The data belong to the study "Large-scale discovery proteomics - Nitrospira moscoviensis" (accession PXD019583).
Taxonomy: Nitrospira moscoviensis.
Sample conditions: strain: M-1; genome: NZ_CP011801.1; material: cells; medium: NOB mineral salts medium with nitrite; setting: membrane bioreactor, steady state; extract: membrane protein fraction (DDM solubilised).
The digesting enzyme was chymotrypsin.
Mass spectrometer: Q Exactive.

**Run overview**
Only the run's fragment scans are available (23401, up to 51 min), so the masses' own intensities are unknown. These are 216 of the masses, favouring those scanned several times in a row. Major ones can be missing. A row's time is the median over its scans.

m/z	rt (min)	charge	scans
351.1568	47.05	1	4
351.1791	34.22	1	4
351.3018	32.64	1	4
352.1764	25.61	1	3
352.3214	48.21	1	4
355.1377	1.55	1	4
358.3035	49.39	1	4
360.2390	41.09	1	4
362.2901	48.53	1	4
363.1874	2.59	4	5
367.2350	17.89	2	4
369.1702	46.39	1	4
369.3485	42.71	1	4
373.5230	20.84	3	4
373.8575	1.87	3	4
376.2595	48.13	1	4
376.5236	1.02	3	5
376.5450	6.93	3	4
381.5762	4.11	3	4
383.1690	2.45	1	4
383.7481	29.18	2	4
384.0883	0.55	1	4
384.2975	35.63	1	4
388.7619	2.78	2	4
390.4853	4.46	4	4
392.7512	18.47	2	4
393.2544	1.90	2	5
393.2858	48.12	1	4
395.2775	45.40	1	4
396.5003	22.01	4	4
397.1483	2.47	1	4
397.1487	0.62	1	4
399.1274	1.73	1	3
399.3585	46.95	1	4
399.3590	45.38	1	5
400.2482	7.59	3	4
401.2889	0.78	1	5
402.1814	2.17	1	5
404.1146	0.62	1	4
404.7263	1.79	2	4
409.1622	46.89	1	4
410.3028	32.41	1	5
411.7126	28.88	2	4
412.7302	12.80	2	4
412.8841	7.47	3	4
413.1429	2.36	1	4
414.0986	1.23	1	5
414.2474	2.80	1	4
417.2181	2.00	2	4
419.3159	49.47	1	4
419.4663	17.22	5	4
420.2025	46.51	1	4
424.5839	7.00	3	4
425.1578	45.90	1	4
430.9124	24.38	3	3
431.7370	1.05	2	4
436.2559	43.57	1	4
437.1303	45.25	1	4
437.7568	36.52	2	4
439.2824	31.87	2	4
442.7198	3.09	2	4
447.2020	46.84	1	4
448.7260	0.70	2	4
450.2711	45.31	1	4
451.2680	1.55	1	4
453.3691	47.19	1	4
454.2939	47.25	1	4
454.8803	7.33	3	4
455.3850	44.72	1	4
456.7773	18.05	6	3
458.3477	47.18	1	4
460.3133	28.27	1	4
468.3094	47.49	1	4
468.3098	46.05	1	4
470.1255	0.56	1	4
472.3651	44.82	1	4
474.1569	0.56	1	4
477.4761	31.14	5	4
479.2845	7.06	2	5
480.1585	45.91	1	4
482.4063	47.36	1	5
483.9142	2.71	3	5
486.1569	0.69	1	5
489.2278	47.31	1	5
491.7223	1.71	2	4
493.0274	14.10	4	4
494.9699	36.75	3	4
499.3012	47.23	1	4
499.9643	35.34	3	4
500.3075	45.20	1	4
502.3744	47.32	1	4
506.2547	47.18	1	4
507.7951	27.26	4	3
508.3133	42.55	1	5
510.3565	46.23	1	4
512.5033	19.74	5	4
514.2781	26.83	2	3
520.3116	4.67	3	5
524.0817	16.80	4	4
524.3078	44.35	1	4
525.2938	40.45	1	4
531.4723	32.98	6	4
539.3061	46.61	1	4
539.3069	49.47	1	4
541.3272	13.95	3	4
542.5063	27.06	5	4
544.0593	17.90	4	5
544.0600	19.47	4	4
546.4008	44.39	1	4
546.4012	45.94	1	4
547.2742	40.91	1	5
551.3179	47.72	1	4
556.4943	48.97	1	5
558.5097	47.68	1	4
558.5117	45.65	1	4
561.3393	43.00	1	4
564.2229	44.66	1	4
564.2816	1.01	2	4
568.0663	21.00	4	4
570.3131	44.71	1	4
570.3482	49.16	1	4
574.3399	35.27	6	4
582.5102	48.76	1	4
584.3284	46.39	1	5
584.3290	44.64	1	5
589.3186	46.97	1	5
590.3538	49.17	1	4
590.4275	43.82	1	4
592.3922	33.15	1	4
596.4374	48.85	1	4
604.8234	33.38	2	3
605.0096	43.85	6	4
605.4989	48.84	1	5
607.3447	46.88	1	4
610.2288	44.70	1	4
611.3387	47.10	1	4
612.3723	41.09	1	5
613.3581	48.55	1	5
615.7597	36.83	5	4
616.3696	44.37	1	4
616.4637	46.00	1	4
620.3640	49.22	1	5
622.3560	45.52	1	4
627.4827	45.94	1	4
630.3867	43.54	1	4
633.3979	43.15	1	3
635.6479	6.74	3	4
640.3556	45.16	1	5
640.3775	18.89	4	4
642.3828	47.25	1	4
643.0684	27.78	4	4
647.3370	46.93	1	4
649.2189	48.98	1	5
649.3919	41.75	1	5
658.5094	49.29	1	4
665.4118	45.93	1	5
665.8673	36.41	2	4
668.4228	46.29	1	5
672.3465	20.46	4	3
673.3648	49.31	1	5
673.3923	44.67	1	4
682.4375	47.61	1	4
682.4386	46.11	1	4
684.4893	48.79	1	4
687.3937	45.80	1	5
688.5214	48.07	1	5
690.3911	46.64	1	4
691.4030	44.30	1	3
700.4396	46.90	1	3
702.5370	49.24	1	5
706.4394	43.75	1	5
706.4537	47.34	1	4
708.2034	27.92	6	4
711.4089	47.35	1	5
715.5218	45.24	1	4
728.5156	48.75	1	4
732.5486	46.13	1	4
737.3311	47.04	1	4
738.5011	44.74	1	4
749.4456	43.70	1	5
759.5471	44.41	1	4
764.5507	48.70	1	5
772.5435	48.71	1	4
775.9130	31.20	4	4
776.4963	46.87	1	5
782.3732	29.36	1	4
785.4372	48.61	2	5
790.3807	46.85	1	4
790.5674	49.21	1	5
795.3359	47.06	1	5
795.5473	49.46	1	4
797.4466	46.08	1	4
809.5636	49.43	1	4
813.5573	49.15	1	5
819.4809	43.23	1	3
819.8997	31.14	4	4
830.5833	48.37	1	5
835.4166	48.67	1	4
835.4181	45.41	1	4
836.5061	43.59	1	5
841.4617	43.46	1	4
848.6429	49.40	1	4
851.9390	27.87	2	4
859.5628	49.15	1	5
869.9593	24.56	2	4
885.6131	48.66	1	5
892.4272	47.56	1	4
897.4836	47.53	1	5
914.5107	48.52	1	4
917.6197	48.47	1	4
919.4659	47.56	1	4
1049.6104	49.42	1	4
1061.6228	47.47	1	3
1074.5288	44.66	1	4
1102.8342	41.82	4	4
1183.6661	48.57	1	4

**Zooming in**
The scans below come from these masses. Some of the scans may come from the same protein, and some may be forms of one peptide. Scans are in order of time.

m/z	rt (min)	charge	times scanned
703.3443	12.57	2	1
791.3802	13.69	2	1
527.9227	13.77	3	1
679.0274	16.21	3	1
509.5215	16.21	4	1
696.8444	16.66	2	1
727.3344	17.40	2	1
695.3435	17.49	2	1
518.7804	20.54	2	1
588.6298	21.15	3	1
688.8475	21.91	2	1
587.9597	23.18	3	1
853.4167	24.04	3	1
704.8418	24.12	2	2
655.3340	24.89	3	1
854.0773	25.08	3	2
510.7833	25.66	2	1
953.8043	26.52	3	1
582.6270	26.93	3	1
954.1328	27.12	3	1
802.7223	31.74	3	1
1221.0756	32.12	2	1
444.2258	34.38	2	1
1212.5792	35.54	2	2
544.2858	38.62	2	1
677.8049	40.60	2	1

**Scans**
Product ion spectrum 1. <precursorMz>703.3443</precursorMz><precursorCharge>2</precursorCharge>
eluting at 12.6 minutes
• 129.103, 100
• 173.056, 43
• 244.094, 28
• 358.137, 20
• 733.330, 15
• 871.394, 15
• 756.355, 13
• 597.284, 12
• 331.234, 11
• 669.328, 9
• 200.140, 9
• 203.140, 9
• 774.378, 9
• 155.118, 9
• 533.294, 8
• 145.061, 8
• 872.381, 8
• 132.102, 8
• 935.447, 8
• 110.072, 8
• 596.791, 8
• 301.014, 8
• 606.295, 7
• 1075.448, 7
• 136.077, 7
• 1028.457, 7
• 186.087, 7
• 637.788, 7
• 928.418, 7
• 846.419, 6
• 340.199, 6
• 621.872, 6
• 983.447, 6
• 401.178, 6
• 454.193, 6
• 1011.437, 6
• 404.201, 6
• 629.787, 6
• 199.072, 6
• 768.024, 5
Interpretation: DGANIERN[+0.9840]GM[+15.9949]KAL
ID confidence: 98%
Also possible: nothing close
Source protein: Putative Nitrite oxidoreductase, membrane subunit (NITMOv2_3624, A0A0K2GGE5)
Peaks accounted for:
132.102 y1
145.061 a2
173.056 b2
203.140 y2
244.094 b3
331.234 y3
358.137 b4
401.178 int ERN[+0.9840]
454.193 b5-NH3
637.788 b12^2
871.394 b8
928.418 b9
1075.448 b10

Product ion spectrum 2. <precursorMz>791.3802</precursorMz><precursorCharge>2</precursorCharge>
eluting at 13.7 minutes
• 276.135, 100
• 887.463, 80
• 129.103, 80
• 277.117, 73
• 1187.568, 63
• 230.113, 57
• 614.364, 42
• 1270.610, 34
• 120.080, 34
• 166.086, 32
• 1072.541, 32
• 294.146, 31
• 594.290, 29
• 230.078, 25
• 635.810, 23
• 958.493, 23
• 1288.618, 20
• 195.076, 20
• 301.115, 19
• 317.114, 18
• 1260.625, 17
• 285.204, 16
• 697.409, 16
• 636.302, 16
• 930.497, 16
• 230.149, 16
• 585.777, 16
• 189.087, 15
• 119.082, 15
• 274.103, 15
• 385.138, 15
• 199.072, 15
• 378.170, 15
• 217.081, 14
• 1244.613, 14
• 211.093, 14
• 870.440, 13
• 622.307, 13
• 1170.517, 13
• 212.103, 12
Interpretation: KRSLETGDANDTQF
ID confidence: 99%
Also possible: nothing close
Source protein: Putative Nitrite oxidoreductase, membrane subunit (NITMOv2_3624, A0A0K2GGE5)
Peaks accounted for:
120.080 immonium F
166.086 y1
189.087 int DT-CO
199.072 int DT-H2O
212.103 int TQ-H2O
217.081 int DT
230.078 int ND
230.113 int TQ
274.103 int TGD
276.135 y2-H2O
277.117 y2-NH3
285.204 b2
294.146 y2
301.115 int DAN
378.170 y3-NH3
585.777 b11-NH3^2
594.290 b11^2
614.364 b5
635.810 b12-H2O^2
636.302 b12-NH3^2
870.440 b8-NH3
887.463 b8
930.497 a9
958.493 b9
1072.541 b10
1187.568 b11
1260.625 a12
1270.610 b12-H2O
1288.618 b12

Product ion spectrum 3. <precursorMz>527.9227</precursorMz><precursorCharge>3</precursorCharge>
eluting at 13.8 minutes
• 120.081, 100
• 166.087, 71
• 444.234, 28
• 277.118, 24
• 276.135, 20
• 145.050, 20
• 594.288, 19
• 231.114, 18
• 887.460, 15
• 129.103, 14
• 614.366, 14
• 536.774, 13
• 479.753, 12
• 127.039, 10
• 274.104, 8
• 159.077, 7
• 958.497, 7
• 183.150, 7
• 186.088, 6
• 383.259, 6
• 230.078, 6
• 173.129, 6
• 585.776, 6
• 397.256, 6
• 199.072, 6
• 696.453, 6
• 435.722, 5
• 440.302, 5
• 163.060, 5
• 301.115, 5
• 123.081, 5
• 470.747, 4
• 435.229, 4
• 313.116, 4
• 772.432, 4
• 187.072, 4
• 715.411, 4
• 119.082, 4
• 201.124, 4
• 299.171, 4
Same neutral mass as scan 2, at another charge and at about the same time. Recurring here: that scan's b5, b8, b9, b11^2 and y1.
Interpretation: KRSLETGDANDTQF
ID confidence: 99%
Also possible: nothing close
Source protein: Putative Nitrite oxidoreductase, membrane subunit (NITMOv2_3624, A0A0K2GGE5)
Peaks accounted for:
120.081 immonium F
159.077 int TG
166.087 y1
173.129 int SL-CO
186.088 int AN
187.072 int DA
201.124 int SL
230.078 int ND
274.104 int TGD
276.135 y2-H2O
277.118 y2-NH3
299.171 b5-NH3^2
301.115 int DAN
435.229 b8-H2O^2
435.722 b8-NH3^2
444.234 b8^2
470.747 b9-H2O^2
479.753 b9^2
536.774 b10^2
585.776 b11-NH3^2
594.288 b11^2
614.366 b5
715.411 b6
772.432 b7
887.460 b8
958.497 b9

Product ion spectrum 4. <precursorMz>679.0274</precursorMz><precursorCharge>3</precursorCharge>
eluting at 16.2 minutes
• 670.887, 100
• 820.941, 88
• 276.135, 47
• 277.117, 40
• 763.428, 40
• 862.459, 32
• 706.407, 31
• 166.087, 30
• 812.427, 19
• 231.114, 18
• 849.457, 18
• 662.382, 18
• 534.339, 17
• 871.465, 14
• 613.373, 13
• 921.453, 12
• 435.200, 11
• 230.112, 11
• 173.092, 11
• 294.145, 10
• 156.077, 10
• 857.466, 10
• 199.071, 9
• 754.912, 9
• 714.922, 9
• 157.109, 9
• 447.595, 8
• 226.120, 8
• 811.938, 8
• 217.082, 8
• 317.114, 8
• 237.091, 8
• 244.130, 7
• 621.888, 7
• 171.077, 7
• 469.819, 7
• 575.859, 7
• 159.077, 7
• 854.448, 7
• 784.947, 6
Relative to scan 3, the neutral mass is about 453.31 Da heavier. The peaks in common include scan 3's y1. Shifted by that mass, divided by the ion's charge: scan 3's b8^2 to 670.887 (b12^2 here), b9^2 to 706.407 (b13^2 here), b10^2 to 763.428 (b14^2 here), b11^2 to 820.941 (b15^2 here).
Interpretation: RVVVKRSLETGDANDTQF
ID confidence: 99%
Also possible: nothing close
Source protein: Putative Nitrite oxidoreductase, membrane subunit (NITMOv2_3624, A0A0K2GGE5)
Peaks accounted for:
159.077 int TG
166.087 y1
199.071 int DT-H2O
217.082 int DT
230.112 int TQ
276.135 y2-H2O
277.117 y2-NH3
294.145 y2
469.819 b8^2
534.339 b9^2
575.859 b10-H2O^2
613.373 b11^2
670.887 b12^2
706.407 b13^2
754.912 b14-NH3^2
763.428 b14^2
811.938 b15-H2O^2
812.427 b15-NH3^2
820.941 b15^2
862.459 b16-H2O^2
871.465 b16^2

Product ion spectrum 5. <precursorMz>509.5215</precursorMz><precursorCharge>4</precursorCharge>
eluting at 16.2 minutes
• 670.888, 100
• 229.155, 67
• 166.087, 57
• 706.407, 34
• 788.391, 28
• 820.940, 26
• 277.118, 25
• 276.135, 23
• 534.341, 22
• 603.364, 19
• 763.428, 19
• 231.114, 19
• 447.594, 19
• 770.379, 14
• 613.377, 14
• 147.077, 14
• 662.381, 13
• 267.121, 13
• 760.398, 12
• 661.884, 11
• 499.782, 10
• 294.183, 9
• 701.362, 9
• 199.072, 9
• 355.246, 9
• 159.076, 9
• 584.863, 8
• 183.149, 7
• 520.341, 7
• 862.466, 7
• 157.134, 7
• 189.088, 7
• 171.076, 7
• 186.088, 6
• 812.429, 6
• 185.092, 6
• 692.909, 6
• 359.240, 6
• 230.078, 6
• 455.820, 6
The same neutral mass as scan 4, at another charge and at about the same time. Recurring here: scan 4's b9^2, b11^2, b12^2, b13^2, b14^2, b15^2 and y1.
Interpretation: RVVVKRSLETGDANDTQF
ID confidence: 99%
Also possible: nothing close
Source protein: Putative Nitrite oxidoreductase, membrane subunit (NITMOv2_3624, A0A0K2GGE5)
Peaks accounted for:
159.076 int TG
166.087 y1
186.088 int AN
230.078 int ND
276.135 y2-H2O
277.118 y2-NH3
355.246 b3
447.594 b12^3
534.341 b9^2
584.863 b10^2
613.377 b11^2
661.884 b12-H2O^2
662.381 b12-NH3^2
670.888 b12^2
706.407 b13^2
763.428 b14^2
812.429 b15-NH3^2
820.940 b15^2
862.466 b16-H2O^2

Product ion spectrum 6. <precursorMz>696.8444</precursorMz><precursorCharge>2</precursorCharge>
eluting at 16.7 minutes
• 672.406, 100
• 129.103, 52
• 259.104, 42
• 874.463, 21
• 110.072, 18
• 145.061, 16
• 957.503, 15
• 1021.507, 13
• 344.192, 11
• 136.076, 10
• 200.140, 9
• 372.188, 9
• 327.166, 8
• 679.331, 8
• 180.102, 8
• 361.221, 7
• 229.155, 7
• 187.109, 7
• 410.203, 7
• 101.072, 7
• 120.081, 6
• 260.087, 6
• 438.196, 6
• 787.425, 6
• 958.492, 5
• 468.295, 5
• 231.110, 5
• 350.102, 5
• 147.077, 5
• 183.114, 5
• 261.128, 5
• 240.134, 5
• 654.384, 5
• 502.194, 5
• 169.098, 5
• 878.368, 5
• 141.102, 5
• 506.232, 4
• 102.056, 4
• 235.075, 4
Interpretation: SGNIM[+15.9949]SDPTLRVS
ID confidence: 99%
Also possible: nothing close
Source protein: Putative Nitrite oxidoreductase, membrane subunit (NITMOv2_3624, A0A0K2GGE5)
Peaks accounted for:
145.061 b2
187.109 y2-H2O
231.110 a3
235.075 int M[+15.9949]S
259.104 b3
261.128 int IM[+15.9949]
344.192 y3-NH3
350.102 int M[+15.9949]SD
361.221 y3
372.188 b4
468.295 int PTLR
502.194 b5-NH3
672.406 y6
787.425 y7
874.463 y8
957.503 y9-CH4SO
1021.507 y9

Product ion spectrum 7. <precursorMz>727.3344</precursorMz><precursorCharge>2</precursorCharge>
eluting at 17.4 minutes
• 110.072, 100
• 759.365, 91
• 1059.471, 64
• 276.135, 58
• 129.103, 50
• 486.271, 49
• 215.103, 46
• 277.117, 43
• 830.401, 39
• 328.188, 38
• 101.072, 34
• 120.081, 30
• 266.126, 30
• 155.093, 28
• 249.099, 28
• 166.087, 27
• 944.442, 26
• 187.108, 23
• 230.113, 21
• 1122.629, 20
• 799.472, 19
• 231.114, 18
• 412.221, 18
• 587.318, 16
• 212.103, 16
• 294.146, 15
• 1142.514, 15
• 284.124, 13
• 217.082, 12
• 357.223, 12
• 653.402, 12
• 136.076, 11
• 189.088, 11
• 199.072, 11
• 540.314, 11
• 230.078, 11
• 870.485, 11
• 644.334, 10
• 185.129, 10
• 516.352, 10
Relative to scan 2, this peptide measures about 128.09 Da lighter. The peaks in common include scan 2's y1 and y2. Moved by the same mass: scan 2's b5 to 486.271 (b4 here), b8 to 759.365 (b7 here), b9 to 830.401 (b8 here), b10 to 944.442 (b9 here), b11 to 1059.471 (b10 here).
Interpretation: RSLETGDANDTQF
ID confidence: 99%
Also possible: nothing close
Source protein: Putative Nitrite oxidoreductase, membrane subunit (NITMOv2_3624, A0A0K2GGE5)
Peaks accounted for:
101.072 immonium Q
120.081 immonium F
166.087 y1
276.135 y2-H2O
277.117 y2-NH3
294.146 y2
357.223 b3
486.271 b4
587.318 b5
644.334 b6
759.365 b7
830.401 b8
944.442 b9
1059.471 b10
1142.514 b11-H2O

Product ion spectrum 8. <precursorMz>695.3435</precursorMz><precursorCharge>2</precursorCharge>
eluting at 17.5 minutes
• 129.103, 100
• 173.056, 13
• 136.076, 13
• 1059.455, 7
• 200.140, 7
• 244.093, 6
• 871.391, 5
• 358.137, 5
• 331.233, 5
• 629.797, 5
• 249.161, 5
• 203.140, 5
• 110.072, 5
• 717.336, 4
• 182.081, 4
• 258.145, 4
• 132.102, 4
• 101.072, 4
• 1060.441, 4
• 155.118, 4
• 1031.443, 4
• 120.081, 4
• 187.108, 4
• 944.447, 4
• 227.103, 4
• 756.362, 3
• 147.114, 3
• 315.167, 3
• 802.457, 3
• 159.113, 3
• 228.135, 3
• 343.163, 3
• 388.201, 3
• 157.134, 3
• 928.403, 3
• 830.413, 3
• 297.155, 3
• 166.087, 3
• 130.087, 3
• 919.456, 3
Relative to scan 1, the neutral mass is about 16.00 Da lighter. The peaks in common include that scan's b2, b3, b4, b8, y1, y2 and y3. Moved by the same mass, divided by the ion's charge: scan 1's b10 to 1059.455, b12^2 to 629.797.
Interpretation: DGANIERN[+0.9840]GMKAL
ID confidence: 99%
Also possible: nothing close
Source protein: Putative Nitrite oxidoreductase, membrane subunit (NITMOv2_3624, A0A0K2GGE5)
Peaks accounted for:
132.102 y1
173.056 b2
203.140 y2
244.093 b3
331.233 y3
358.137 b4
388.201 int GMKA
629.797 b12^2
756.362 b7
871.391 b8
1059.455 b10

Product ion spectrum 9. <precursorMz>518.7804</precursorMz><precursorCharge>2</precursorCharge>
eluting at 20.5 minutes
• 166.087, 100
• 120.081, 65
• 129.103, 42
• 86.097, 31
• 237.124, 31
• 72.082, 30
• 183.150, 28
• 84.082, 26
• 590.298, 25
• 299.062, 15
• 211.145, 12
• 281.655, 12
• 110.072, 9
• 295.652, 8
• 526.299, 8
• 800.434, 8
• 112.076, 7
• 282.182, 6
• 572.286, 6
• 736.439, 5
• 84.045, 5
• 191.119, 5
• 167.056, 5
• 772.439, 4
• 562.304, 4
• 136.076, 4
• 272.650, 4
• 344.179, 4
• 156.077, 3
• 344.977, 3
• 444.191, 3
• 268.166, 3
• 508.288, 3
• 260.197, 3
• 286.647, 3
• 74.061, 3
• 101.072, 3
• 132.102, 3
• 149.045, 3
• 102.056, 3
Interpretation: KAGM[+15.9949]SVPIAF
ID confidence: 90%
Also possible: nothing close
Source protein: Putative Nitrite oxidoreductase, membrane subunit (NITMOv2_3624, A0A0K2GGE5)
Peaks accounted for:
72.082 immonium V
84.082 immonium K-NH3
86.097 immonium L/I
120.081 immonium F
166.087 y1
183.150 int PI-CO
211.145 int PI
237.124 y2
282.182 int PIA
286.647 b6-H2O^2
295.652 b6^2
344.179 b7^2
526.299 b6-CH4SO
562.304 a6
572.286 b6-H2O
590.298 b6
736.439 b8-CH4SO
772.439 a8
800.434 b8

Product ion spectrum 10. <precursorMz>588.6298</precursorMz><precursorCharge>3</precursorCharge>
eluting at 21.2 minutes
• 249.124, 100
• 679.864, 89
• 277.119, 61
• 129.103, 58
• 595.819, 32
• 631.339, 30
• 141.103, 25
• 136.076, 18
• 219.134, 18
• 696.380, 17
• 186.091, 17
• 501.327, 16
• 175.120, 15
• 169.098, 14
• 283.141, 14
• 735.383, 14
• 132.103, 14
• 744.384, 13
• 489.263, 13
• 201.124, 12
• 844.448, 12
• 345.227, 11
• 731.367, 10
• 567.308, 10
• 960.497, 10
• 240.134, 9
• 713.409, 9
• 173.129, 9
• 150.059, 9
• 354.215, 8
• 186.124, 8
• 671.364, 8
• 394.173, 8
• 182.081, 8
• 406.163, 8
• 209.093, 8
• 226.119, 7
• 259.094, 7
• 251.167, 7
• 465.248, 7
Interpretation: FEEPAGGVTYPDRIGR
ID confidence: 99%
Also possible: nothing close
Source protein: Putative Nitrite oxidoreductase, membrane subunit (NITMOv2_3624, A0A0K2GGE5)
Peaks accounted for:
136.076 immonium Y
141.103 int PA-CO
169.098 int PA
173.129 int VT-CO
175.120 y1
201.124 int VT
226.119 int PAG
249.124 a2
251.167 y4^2
259.094 int EE
277.119 b2
283.141 int PAGG
345.227 y3
406.163 b3
489.263 y8^2
501.327 y4
567.308 y10^2
595.819 y11^2
631.339 y12^2
679.864 y13^2
696.380 y6-NH3
713.409 y6
735.383 y14-H2O^2
744.384 y14^2
960.497 y8-NH3

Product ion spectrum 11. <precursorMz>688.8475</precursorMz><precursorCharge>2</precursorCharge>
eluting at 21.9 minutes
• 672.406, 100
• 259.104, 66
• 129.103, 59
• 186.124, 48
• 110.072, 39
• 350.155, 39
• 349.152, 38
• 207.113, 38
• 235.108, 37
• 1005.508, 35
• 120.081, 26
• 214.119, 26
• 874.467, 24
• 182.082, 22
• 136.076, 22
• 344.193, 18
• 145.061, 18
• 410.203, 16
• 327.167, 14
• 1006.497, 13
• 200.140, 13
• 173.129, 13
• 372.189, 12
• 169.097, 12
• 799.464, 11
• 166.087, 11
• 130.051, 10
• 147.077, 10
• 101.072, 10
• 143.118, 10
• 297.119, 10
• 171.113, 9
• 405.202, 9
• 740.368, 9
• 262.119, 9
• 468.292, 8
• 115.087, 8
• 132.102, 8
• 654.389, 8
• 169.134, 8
Compared with scan 6, the neutral mass is about 15.99 Da lighter. The peaks in common include scan 6's b2, b3, b4, y6 and y8. Shifted by that mass: that scan's y9 to 1005.508.
Interpretation: SGNIMSDPTLRVS
ID confidence: 90%
Also possible: nothing close
Source protein: Putative Nitrite oxidoreductase, membrane subunit (NITMOv2_3624, A0A0K2GGE5)
Peaks accounted for:
145.061 b2
259.104 b3
344.193 y3-NH3
372.189 b4
468.292 int PTLR
654.389 y6-H2O
672.406 y6
874.467 y8
1005.508 y9

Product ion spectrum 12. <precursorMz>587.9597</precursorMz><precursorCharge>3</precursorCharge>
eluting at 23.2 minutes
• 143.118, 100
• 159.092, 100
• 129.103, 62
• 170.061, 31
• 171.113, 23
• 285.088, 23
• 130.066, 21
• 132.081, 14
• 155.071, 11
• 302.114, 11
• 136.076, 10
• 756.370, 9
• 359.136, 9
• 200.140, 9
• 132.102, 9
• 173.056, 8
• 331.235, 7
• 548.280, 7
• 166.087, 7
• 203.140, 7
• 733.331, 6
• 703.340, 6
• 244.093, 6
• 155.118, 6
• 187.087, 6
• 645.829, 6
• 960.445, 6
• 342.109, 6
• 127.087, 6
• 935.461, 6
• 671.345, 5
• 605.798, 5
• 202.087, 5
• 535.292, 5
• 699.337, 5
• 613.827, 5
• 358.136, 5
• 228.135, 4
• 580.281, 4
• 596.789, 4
Relative to scan 1, the neutral mass is about 356.18 Da heavier. Recurring here: scan 1's y1, y2 and y3.
Interpretation: AVWDGANIERN[+0.9840]GM[+15.9949]KAL
ID confidence: 95%
Also possible: nothing close
Source protein: Putative Nitrite oxidoreductase, membrane subunit (NITMOv2_3624, A0A0K2GGE5)
Peaks accounted for:
132.102 y1
143.118 a2
159.092 immonium W
171.113 b2
173.056 int DG
200.140 int KA
203.140 y2
228.135 int NI
244.093 int DGA
302.114 int WD
331.235 y3
358.136 int DGAN
359.136 int WDG
535.292 y5
613.827 y12-CH4SO^2
645.829 y12^2
671.345 y13-CH4SO^2
703.340 y13^2
935.461 y8

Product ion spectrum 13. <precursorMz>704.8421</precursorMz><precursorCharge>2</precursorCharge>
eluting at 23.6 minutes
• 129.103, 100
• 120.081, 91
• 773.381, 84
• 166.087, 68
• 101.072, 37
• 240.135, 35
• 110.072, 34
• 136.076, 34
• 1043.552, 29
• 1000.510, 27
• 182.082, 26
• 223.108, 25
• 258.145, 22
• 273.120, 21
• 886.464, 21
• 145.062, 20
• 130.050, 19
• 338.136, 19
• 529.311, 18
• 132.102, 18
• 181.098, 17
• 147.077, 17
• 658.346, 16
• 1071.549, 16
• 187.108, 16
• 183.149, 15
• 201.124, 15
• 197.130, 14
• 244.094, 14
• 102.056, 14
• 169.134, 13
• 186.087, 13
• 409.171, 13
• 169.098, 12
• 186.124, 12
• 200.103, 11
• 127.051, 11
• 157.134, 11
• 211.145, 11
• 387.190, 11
Interpretation: RVSSVEDLNAN[+0.9840]GF
ID confidence: 99%
Also possible: nothing close
Source protein: Putative Nitrite oxidoreductase, membrane subunit (NITMOv2_3624, A0A0K2GGE5)
Peaks accounted for:
102.056 immonium E
120.081 immonium F
166.087 y1
223.108 y2
244.094 int AN[+0.9840]G
338.136 y3
387.190 b7^2
409.171 y4
529.311 b5
658.346 b6
773.381 b7
886.464 b8
1000.510 b9
1043.552 a10
1071.549 b10

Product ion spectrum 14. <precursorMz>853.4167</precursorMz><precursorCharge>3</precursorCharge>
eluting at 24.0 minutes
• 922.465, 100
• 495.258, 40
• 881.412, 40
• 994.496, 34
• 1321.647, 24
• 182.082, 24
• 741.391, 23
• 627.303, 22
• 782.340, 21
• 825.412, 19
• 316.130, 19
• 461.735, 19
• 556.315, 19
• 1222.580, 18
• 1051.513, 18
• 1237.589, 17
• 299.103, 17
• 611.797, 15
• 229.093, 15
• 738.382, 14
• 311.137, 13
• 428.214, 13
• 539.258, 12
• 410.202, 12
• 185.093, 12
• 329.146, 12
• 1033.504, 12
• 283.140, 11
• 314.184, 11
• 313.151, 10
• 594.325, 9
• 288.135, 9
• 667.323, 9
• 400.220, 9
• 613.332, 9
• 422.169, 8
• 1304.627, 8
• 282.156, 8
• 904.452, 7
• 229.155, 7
Interpretation: TTQAHQDVIGNGVWEPSGSVKGGAY
ID confidence: 99%
Also possible: nothing close
Source protein: Putative Nitrite oxidoreductase, membrane subunit (NITMOv2_3624, A0A0K2GGE5)
Peaks accounted for:
182.082 y1
185.093 b2-H2O
229.093 int GNG
288.135 int WE-CO
313.151 b3-H2O
314.184 int KGGA
316.130 int WE
329.146 int PSGS
428.214 int PSGSV
461.735 y10^2
495.258 y5
539.258 b5
594.325 y6
611.797 b12^2
667.323 b6
738.382 y8
782.340 b7
825.412 y9
881.412 b8
904.452 y10-H2O
922.465 y10
994.496 b9
1033.504 b10-H2O
1051.513 b10
1222.580 b12
1237.589 y12
1304.627 b13-NH3
1321.647 b13

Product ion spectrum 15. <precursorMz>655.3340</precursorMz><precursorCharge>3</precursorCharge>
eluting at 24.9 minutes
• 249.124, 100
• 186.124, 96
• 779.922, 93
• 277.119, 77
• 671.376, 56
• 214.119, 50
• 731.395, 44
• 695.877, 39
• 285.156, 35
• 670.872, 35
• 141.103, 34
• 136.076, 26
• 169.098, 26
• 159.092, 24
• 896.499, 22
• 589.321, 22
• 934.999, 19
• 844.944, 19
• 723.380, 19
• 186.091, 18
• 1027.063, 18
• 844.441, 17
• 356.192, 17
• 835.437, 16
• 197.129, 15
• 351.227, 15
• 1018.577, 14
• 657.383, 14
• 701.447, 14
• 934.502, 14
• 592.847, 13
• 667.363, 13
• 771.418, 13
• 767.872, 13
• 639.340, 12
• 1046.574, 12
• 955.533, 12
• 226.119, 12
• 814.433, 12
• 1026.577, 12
Against scan 10, this peptide measures about 200.11 Da heavier. Recurring here: that scan's b2. Moved by the same mass, divided by the ion's charge: scan 10's y4 to 701.447 (y6 here), y4^2 to 351.227 (y6^2 here), y8^2 to 589.321 (y10^2 here), y10^2 to 667.363 (y12^2 here), y11^2 to 695.877 (y13^2 here).
Interpretation: FEEPAGGVTYPDRIGRSL
ID confidence: 90%
Also possible: nothing close
Source protein: Putative Nitrite oxidoreductase, membrane subunit (NITMOv2_3624, A0A0K2GGE5)
Peaks accounted for:
136.076 immonium Y
141.103 int PA-CO
169.098 int PA
214.119 int GGV
226.119 int PAG
249.124 a2
277.119 b2
285.156 int AGGV
351.227 y6^2
589.321 y10^2
667.363 y12^2
695.877 y13^2
701.447 y6
731.395 y14^2
779.922 y15^2
835.437 y16-H2O^2
844.441 y16^2
844.944 y16^2 iso1
896.499 y8-NH3

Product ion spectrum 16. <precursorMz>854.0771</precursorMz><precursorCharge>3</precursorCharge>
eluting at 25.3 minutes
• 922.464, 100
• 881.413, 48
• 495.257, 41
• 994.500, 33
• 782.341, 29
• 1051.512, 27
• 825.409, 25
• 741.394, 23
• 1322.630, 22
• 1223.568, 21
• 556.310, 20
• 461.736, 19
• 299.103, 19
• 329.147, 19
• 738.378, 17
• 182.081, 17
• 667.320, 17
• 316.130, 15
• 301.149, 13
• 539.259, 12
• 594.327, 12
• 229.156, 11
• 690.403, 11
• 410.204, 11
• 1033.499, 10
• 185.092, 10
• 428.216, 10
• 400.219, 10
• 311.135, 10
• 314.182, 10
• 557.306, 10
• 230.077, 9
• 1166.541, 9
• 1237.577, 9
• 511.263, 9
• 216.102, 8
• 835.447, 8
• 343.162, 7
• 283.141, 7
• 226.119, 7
Interpretation: TTQAHQDVIGN[+0.9840]GVWEPSGSVKGGAY with an M+1 precursor
ID confidence: 90%
Also possible: nothing close
Source protein: Putative Nitrite oxidoreductase, membrane subunit (NITMOv2_3624, A0A0K2GGE5)
Peaks accounted for:
182.081 y1
185.092 b2-H2O
230.077 int GN[+0.9840]G
283.141 int TQA-H2O
301.149 int TQA
314.182 int KGGA
316.130 int WE
329.147 int GN[+0.9840]GV
343.162 int QDV
428.216 int PSGSV
461.736 y10^2
495.257 y5
511.263 a5
539.259 b5
556.310 int PSGSVK
594.327 y6
667.320 b6
738.378 y8
782.341 b7
825.409 y9
881.413 b8
922.464 y10
994.500 b9
1033.499 b10-H2O
1051.512 b10
1166.541 b11
1223.568 b12
1237.577 y12
1322.630 b13

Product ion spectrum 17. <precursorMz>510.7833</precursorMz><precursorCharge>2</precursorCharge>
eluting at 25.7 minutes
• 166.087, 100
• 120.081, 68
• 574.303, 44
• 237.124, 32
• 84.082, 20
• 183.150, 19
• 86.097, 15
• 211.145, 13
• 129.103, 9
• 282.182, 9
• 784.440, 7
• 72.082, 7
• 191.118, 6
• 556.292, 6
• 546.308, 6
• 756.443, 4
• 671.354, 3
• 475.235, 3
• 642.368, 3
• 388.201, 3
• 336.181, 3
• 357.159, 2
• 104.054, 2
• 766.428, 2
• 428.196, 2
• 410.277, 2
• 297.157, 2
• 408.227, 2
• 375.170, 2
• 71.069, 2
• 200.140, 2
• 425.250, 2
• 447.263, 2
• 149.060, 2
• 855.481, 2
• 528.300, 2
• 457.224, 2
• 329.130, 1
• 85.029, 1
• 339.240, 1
Compared with scan 9, this peptide measures about 15.99 Da lighter. The peaks in common include that scan's y1 and y2. Moved by the same mass, divided by the ion's charge: that scan's b6 to 574.303, b7^2 to 336.181, b8 to 784.440.
Interpretation: KAGMSVPIAF
ID confidence: 99%
Also possible: nothing close
Source protein: Putative Nitrite oxidoreductase, membrane subunit (NITMOv2_3624, A0A0K2GGE5)
Peaks accounted for:
72.082 immonium V
84.082 immonium K-NH3
86.097 immonium L/I
104.054 immonium M
120.081 immonium F
166.087 y1
183.150 int PI-CO
200.140 b2
211.145 int PI
237.124 y2
282.182 int PIA
336.181 b7^2
375.170 int GMSV
388.201 b4
447.263 y4
457.224 b5-H2O
475.235 b5
546.308 a6
556.292 b6-H2O
574.303 b6
671.354 b7
756.443 a8
766.428 b8-H2O
784.440 b8
855.481 b9

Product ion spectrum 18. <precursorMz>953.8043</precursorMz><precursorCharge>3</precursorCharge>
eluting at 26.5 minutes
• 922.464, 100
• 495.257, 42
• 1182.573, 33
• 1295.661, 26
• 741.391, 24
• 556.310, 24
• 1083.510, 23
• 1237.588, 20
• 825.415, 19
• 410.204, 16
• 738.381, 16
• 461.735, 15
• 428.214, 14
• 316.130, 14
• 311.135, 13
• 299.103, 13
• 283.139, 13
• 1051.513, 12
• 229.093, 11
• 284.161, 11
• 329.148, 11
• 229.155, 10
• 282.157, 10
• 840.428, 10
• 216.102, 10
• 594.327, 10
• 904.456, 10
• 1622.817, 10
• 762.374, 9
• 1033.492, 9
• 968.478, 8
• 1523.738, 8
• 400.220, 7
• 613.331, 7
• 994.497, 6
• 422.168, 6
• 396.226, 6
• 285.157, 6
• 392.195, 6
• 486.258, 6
Relative to scan 14, this peptide measures about 301.16 Da heavier. Shared peaks include scan 14's y5, y6, y8, y9, y10, y10^2 and y12. Shifted by that mass: scan 14's b5 to 840.428 (b8 here), b6 to 968.478 (b9 here), b7 to 1083.510 (b10 here), b8 to 1182.573 (b11 here), b9 to 1295.661 (b12 here).
Interpretation: STLTTQAHQDVIGNGVWEPSGSVKGGAY
ID confidence: 90%
Also possible: nothing close
Source protein: Putative Nitrite oxidoreductase, membrane subunit (NITMOv2_3624, A0A0K2GGE5)
Peaks accounted for:
229.093 int GNG
284.161 b3-H2O
285.157 int IGN
316.130 int WE
329.148 int PSGS
428.214 int PSGSV
461.735 y10^2
486.258 b5-H2O
495.257 y5
556.310 int PSGSVK
594.327 y6
738.381 y8
762.374 b15^2
825.415 y9
840.428 b8
904.456 y10-H2O
922.464 y10
968.478 b9
1033.492 y11-H2O
1051.513 y11
1083.510 b10
1182.573 b11
1237.588 y12
1295.661 b12
1523.738 b15
1622.817 b16

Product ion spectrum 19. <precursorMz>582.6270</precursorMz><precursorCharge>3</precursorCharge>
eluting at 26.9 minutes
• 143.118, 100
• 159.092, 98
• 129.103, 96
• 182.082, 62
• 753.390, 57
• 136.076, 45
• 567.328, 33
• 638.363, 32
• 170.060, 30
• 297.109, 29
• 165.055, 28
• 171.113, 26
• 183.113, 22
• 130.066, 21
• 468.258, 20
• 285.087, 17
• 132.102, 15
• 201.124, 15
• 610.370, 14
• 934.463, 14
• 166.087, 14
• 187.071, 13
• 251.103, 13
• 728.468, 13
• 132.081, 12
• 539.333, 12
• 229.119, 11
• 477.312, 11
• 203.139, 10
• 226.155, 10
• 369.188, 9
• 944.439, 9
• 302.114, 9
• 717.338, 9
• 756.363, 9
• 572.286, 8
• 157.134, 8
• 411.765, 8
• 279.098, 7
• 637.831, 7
Against scan 12, this peptide measures about 16.00 Da lighter. Shared peaks include scan 12's b2, y1 and y2. Shifted by that mass, divided by the ion's charge: scan 12's y12^2 to 637.831.
Interpretation: AVWDGANIERN[+0.9840]GMKAL
ID confidence: 60%
Also possible: AVWDGAN[+0.9840]IERNGMKAL (10%)
The fragments leave the site open.
Source protein: Putative Nitrite oxidoreductase, membrane subunit (NITMOv2_3624, A0A0K2GGE5), if the peptide is right
Peaks accounted for under the best match:
132.102 y1
143.118 a2
159.092 immonium W
171.113 b2
203.139 y2
637.831 y12^2

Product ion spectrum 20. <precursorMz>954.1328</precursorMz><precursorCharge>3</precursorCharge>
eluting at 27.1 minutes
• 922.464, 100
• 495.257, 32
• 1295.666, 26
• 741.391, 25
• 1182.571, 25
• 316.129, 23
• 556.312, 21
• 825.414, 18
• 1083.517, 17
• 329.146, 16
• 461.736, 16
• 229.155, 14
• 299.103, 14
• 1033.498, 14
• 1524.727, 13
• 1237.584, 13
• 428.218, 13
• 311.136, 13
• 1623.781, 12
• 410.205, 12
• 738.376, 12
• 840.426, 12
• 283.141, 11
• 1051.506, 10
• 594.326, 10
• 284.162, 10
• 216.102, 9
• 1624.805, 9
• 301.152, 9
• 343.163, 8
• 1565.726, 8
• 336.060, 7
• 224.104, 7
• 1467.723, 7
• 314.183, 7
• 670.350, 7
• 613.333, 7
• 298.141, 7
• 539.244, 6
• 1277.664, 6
Relative to scan 18, the neutral mass is about 0.99 Da heavier. Recurring here: that scan's y5, y6, y8, y9, y10, y10^2, y11 and y12. Moved by the same mass: that scan's b15 to 1524.727, b16 to 1623.781.
Interpretation: STLTTQAHQDVIGN[+0.9840]GVWEPSGSVKGGAY
ID confidence: 85%
Also possible: nothing close
Source protein: Putative Nitrite oxidoreductase, membrane subunit (NITMOv2_3624, A0A0K2GGE5)
Peaks accounted for:
283.141 int TQA-H2O
284.162 b3-H2O
301.152 int TQA
314.183 int KGGA
316.129 int WE
329.146 int GN[+0.9840]GV
343.163 int QDV
428.218 int PSGSV
461.736 y10^2
495.257 y5
556.312 int PSGSVK
594.326 y6
738.376 y8
825.414 y9
840.426 b8
922.464 y10
1033.498 y11-H2O
1051.506 y11
1083.517 b10
1182.571 b11
1237.584 y12
1277.664 b12-H2O
1295.666 b12
1467.723 b14
1524.727 b15
1565.726 y16
1623.781 b16

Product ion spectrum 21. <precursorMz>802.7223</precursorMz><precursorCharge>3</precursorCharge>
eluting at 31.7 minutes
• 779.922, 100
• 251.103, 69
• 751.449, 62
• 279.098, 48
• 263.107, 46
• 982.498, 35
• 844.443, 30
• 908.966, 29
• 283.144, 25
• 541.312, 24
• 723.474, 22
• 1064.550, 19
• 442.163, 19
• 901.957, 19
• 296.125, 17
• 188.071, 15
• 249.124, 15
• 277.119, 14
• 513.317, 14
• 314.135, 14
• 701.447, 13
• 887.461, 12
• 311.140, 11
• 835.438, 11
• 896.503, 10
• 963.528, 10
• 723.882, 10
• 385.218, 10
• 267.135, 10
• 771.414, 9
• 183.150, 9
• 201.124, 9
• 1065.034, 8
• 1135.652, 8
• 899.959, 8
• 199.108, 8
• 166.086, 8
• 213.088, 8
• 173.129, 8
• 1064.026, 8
Interpretation: DYYFEEPAGGVTYPDRIGRSL with an M+1 precursor
ID confidence: 90%
Also possible: nothing close
Source protein: Putative Nitrite oxidoreductase, membrane subunit (NITMOv2_3624, A0A0K2GGE5)
Peaks accounted for:
201.124 y2-H2O
213.088 int PD
249.124 int FE-CO
251.103 a2
277.119 int FE
279.098 b2
283.144 int YF-CO
311.140 int YF
385.218 int DRI
442.163 b3
701.447 y6
771.414 y15-NH3^2
779.922 y15^2
835.438 y16-H2O^2
844.443 y16^2
896.503 y8-NH3
899.959 y17-H2O^2
908.966 y17^2
982.498 y18^2
1064.026 y19^2

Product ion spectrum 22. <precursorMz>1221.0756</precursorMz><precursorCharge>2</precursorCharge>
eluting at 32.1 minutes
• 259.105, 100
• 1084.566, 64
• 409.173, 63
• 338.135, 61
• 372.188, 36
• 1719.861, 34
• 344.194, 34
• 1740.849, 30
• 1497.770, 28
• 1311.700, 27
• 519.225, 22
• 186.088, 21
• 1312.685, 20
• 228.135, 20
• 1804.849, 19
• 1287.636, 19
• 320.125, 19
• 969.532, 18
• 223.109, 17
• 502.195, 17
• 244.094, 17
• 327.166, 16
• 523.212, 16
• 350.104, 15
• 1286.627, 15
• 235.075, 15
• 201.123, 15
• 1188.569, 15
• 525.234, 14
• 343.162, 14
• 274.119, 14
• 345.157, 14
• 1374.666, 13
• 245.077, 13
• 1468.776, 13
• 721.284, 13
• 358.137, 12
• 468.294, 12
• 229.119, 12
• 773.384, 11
Interpretation: SGNIM[+15.9949]SDPTLRVSSVEDLNAN[+0.9840]GF with an M+1 precursor
ID confidence: 90%
Also possible: nothing close
Source protein: Putative Nitrite oxidoreductase, membrane subunit (NITMOv2_3624, A0A0K2GGE5)
Peaks accounted for:
186.088 int NA
201.123 int VE-CO
223.109 y2
228.135 int NI
229.119 int VE
235.075 int M[+15.9949]S
244.094 int AN[+0.9840]G
245.077 int ED
259.105 b3
320.125 y3-H2O
338.135 y3
343.162 int DLN
344.194 a4
350.104 int M[+15.9949]SD
358.137 int NAN[+0.9840]G
372.188 b4
409.173 y4
468.294 int PTLR
502.195 b5-NH3
519.225 b5
523.212 y5
721.284 b7
1188.569 b11
1287.636 b12
1374.666 b13
1719.861 y16
1740.849 b17-CH4SO
1804.849 b17

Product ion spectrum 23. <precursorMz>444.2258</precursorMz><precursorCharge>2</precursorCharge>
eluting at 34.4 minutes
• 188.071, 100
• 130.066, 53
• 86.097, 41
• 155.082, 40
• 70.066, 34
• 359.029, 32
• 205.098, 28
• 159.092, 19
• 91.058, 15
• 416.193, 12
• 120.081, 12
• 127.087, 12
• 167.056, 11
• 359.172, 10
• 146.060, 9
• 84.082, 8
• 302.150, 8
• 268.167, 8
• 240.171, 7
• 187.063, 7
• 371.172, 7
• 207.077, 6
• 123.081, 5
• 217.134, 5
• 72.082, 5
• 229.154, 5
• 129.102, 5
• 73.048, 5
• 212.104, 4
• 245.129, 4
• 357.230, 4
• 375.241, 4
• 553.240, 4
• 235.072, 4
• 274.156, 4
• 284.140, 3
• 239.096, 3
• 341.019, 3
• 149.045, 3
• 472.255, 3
Interpretation: GPFNPGIW
ID confidence: 70%
Also possible: nothing close
Source protein: Putative Nitrite oxidoreductase, membrane subunit (NITMOv2_3624, A0A0K2GGE5), if the peptide is right
Peaks accounted for:
70.066 immonium P
86.097 immonium L/I
120.081 immonium F
127.087 a2
155.082 b2
159.092 immonium W
205.098 y1
268.167 int PGI
274.156 a3
284.140 b3-H2O
302.150 b3
359.172 int PFN
416.193 b4
472.255 y4
553.240 b6-NH3

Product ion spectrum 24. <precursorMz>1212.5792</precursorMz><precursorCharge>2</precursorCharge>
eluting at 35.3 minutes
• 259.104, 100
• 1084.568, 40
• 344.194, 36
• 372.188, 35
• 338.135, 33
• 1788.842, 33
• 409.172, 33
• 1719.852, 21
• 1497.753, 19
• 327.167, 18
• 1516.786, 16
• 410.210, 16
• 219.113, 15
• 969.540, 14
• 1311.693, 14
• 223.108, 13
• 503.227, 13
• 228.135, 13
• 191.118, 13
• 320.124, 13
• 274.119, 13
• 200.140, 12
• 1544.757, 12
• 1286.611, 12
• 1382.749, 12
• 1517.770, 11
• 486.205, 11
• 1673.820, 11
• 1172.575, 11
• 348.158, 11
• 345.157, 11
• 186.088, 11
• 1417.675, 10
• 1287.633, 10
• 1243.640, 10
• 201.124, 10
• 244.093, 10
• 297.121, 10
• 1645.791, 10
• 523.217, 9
Relative to scan 13, this peptide measures about 1015.47 Da heavier. Recurring here: that scan's y2, y3 and y4. Shifted by that mass: scan 13's b6 to 1673.820 (b16 here), b7 to 1788.842 (b17 here).
Interpretation: SGNIMSDPTLRVSSVEDLNAN[+0.9840]GF
ID confidence: 98%
Also possible: nothing close
Source protein: Putative Nitrite oxidoreductase, membrane subunit (NITMOv2_3624, A0A0K2GGE5)
Peaks accounted for:
186.088 int NA
200.140 int NI-CO
223.108 y2
228.135 int NI
244.093 int AN[+0.9840]G
259.104 b3
320.124 y3-H2O
338.135 y3
344.194 a4
372.188 b4
409.172 y4
486.205 b5-NH3
503.227 b5
523.217 y5
1172.575 b11
1673.820 b16
1719.852 y16
1788.842 b17

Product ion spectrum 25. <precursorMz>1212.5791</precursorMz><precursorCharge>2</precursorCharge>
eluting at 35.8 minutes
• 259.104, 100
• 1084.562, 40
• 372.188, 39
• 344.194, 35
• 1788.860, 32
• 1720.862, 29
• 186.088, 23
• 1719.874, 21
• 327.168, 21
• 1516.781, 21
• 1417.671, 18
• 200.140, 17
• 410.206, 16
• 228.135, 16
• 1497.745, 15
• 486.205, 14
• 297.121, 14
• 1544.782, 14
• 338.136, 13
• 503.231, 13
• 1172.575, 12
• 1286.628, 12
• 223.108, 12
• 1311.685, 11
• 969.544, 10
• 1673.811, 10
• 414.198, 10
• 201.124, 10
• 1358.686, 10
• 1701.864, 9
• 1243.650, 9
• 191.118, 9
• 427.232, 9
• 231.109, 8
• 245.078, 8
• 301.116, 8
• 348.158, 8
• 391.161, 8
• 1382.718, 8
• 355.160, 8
Same precursor as scan 24. Shared peaks include that scan's b4, b5, b11, b16, b17, y2, y3 and y16.
Interpretation: SGNIMSDPTLRVSSVEDLNAN[+0.9840]GF
ID confidence: 95%
Also possible: nothing close
Source protein: Putative Nitrite oxidoreductase, membrane subunit (NITMOv2_3624, A0A0K2GGE5)
Peaks accounted for:
186.088 int NA
200.140 int NI-CO
223.108 y2
228.135 int NI
231.109 a3
245.078 int ED
259.104 b3
301.116 int NAN[+0.9840]
338.136 y3
344.194 a4
355.160 b4-NH3
372.188 b4
391.161 y4-H2O
414.198 int DLNA
486.205 b5-NH3
503.231 b5
1172.575 b11
1358.686 b13
1516.781 a15
1544.782 b15
1673.811 b16
1701.864 y16-H2O
1719.874 y16
1788.860 b17

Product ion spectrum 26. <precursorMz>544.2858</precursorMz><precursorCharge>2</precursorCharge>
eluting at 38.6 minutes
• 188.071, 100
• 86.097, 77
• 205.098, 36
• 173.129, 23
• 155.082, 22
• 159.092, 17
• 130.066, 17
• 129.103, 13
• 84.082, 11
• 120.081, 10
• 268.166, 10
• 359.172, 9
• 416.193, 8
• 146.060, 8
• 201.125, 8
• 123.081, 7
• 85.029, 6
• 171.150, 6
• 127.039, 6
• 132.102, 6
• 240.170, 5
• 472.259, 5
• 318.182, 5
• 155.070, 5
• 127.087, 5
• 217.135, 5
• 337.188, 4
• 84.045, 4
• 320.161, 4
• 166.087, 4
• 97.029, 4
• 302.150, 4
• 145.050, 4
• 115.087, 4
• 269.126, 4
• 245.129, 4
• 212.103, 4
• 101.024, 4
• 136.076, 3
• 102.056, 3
Interpretation: SLGPFNPGIW
ID confidence: 65%
Also possible: nothing close
Source protein: Putative Nitrite oxidoreductase, membrane subunit (NITMOv2_3624, A0A0K2GGE5), if the peptide is right
Peaks accounted for:
86.097 immonium L/I
120.081 immonium F
159.092 immonium W
173.129 a2
201.125 b2
205.098 y1
268.166 int LGP
269.126 int NPG
302.150 int GPF
318.182 y2
337.188 b4-H2O
359.172 int PFN
416.193 int GPFN
472.259 y4

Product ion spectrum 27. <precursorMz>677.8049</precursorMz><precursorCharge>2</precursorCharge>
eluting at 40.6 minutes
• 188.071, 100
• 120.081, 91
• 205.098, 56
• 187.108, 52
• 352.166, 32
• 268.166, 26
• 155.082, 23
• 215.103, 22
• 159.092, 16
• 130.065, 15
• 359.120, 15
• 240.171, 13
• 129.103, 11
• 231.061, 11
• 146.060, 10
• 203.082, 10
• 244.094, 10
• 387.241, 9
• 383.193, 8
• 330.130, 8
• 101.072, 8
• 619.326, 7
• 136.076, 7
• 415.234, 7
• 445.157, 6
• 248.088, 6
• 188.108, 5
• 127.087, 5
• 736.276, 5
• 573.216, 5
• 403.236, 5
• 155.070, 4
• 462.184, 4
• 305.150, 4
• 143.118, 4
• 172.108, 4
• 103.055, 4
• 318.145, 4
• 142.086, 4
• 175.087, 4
Interpretation: DVDDQYPGIFW
ID confidence: 98%
Also possible: nothing close
Source protein: Putative Nitrite oxidoreductase, membrane subunit (NITMOv2_3624, A0A0K2GGE5)
Peaks accounted for:
101.072 immonium Q
120.081 immonium F
127.087 int PG-CO
136.076 immonium Y
155.082 int PG
159.092 immonium W
187.108 a2
205.098 y1
215.103 b2
231.061 int DD
244.094 int DQ
268.166 int PGI
318.145 int YPG
330.130 b3
352.166 y2
359.120 int DDQ
415.234 int PGIF
445.157 b4
573.216 b5
619.326 y5
736.276 b6

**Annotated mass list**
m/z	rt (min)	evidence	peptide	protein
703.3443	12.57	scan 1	DGANIERN[+0.9840]GM[+15.9949]KAL	Putative Nitrite oxidoreductase, membrane subunit (A0A0K2GGE5)
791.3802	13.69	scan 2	KRSLETGDANDTQF	Putative Nitrite oxidoreductase, membrane subunit (A0A0K2GGE5)
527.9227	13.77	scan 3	KRSLETGDANDTQF	Putative Nitrite oxidoreductase, membrane subunit (A0A0K2GGE5)
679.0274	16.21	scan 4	RVVVKRSLETGDANDTQF	Putative Nitrite oxidoreductase, membrane subunit (A0A0K2GGE5)
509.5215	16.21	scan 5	RVVVKRSLETGDANDTQF	Putative Nitrite oxidoreductase, membrane subunit (A0A0K2GGE5)
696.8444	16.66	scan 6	SGNIM[+15.9949]SDPTLRVS	Putative Nitrite oxidoreductase, membrane subunit (A0A0K2GGE5)
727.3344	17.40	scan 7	RSLETGDANDTQF	Putative Nitrite oxidoreductase, membrane subunit (A0A0K2GGE5)
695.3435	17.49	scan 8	DGANIERN[+0.9840]GMKAL	Putative Nitrite oxidoreductase, membrane subunit (A0A0K2GGE5)
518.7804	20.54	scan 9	KAGM[+15.9949]SVPIAF	Putative Nitrite oxidoreductase, membrane subunit (A0A0K2GGE5)
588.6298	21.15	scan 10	FEEPAGGVTYPDRIGR	Putative Nitrite oxidoreductase, membrane subunit (A0A0K2GGE5)
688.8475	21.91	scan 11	SGNIMSDPTLRVS	Putative Nitrite oxidoreductase, membrane subunit (A0A0K2GGE5)
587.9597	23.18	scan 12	AVWDGANIERN[+0.9840]GM[+15.9949]KAL	Putative Nitrite oxidoreductase, membrane subunit (A0A0K2GGE5)
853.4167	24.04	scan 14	TTQAHQDVIGNGVWEPSGSVKGGAY	Putative Nitrite oxidoreductase, membrane subunit (A0A0K2GGE5)
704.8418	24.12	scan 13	RVSSVEDLNAN[+0.9840]GF	Putative Nitrite oxidoreductase, membrane subunit (A0A0K2GGE5)
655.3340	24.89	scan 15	FEEPAGGVTYPDRIGRSL	Putative Nitrite oxidoreductase, membrane subunit (A0A0K2GGE5)
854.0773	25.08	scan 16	TTQAHQDVIGN[+0.9840]GVWEPSGSVKGGAY with an M+1 precursor	Putative Nitrite oxidoreductase, membrane subunit (A0A0K2GGE5)
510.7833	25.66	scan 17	KAGMSVPIAF	Putative Nitrite oxidoreductase, membrane subunit (A0A0K2GGE5)
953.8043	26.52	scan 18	STLTTQAHQDVIGNGVWEPSGSVKGGAY	Putative Nitrite oxidoreductase, membrane subunit (A0A0K2GGE5)
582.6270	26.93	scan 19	AVWDGANIERN[+0.9840]GMKAL (uncertain)	Putative Nitrite oxidoreductase, membrane subunit (A0A0K2GGE5), if the peptide is right
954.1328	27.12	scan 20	STLTTQAHQDVIGN[+0.9840]GVWEPSGSVKGGAY	Putative Nitrite oxidoreductase, membrane subunit (A0A0K2GGE5)
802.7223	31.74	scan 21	DYYFEEPAGGVTYPDRIGRSL with an M+1 precursor	Putative Nitrite oxidoreductase, membrane subunit (A0A0K2GGE5)
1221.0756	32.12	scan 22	SGNIM[+15.9949]SDPTLRVSSVEDLNAN[+0.9840]GF with an M+1 precursor	Putative Nitrite oxidoreductase, membrane subunit (A0A0K2GGE5)
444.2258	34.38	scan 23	GPFNPGIW (uncertain)	Putative Nitrite oxidoreductase, membrane subunit (A0A0K2GGE5), if the peptide is right
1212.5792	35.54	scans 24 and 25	SGNIMSDPTLRVSSVEDLNAN[+0.9840]GF	Putative Nitrite oxidoreductase, membrane subunit (A0A0K2GGE5)
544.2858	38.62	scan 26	SLGPFNPGIW (uncertain)	Putative Nitrite oxidoreductase, membrane subunit (A0A0K2GGE5), if the peptide is right
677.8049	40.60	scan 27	DVDDQYPGIFW	Putative Nitrite oxidoreductase, membrane subunit (A0A0K2GGE5)

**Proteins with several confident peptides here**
- Scans 1, 2, 3, 4, 5, 6, 7, 8, 9, 10, 11, 12, 13, 14, 15, 16, 17, 18, 20, 21, 22, 24, 25 and 27: 15 peptides of Putative Nitrite oxidoreductase, membrane subunit (NITMOv2_3624, A0A0K2GGE5). These scans cover residues 169-200, 209-259 and 265-308 of its 316 residues. Scans 19, 23 and 26 may belong here too.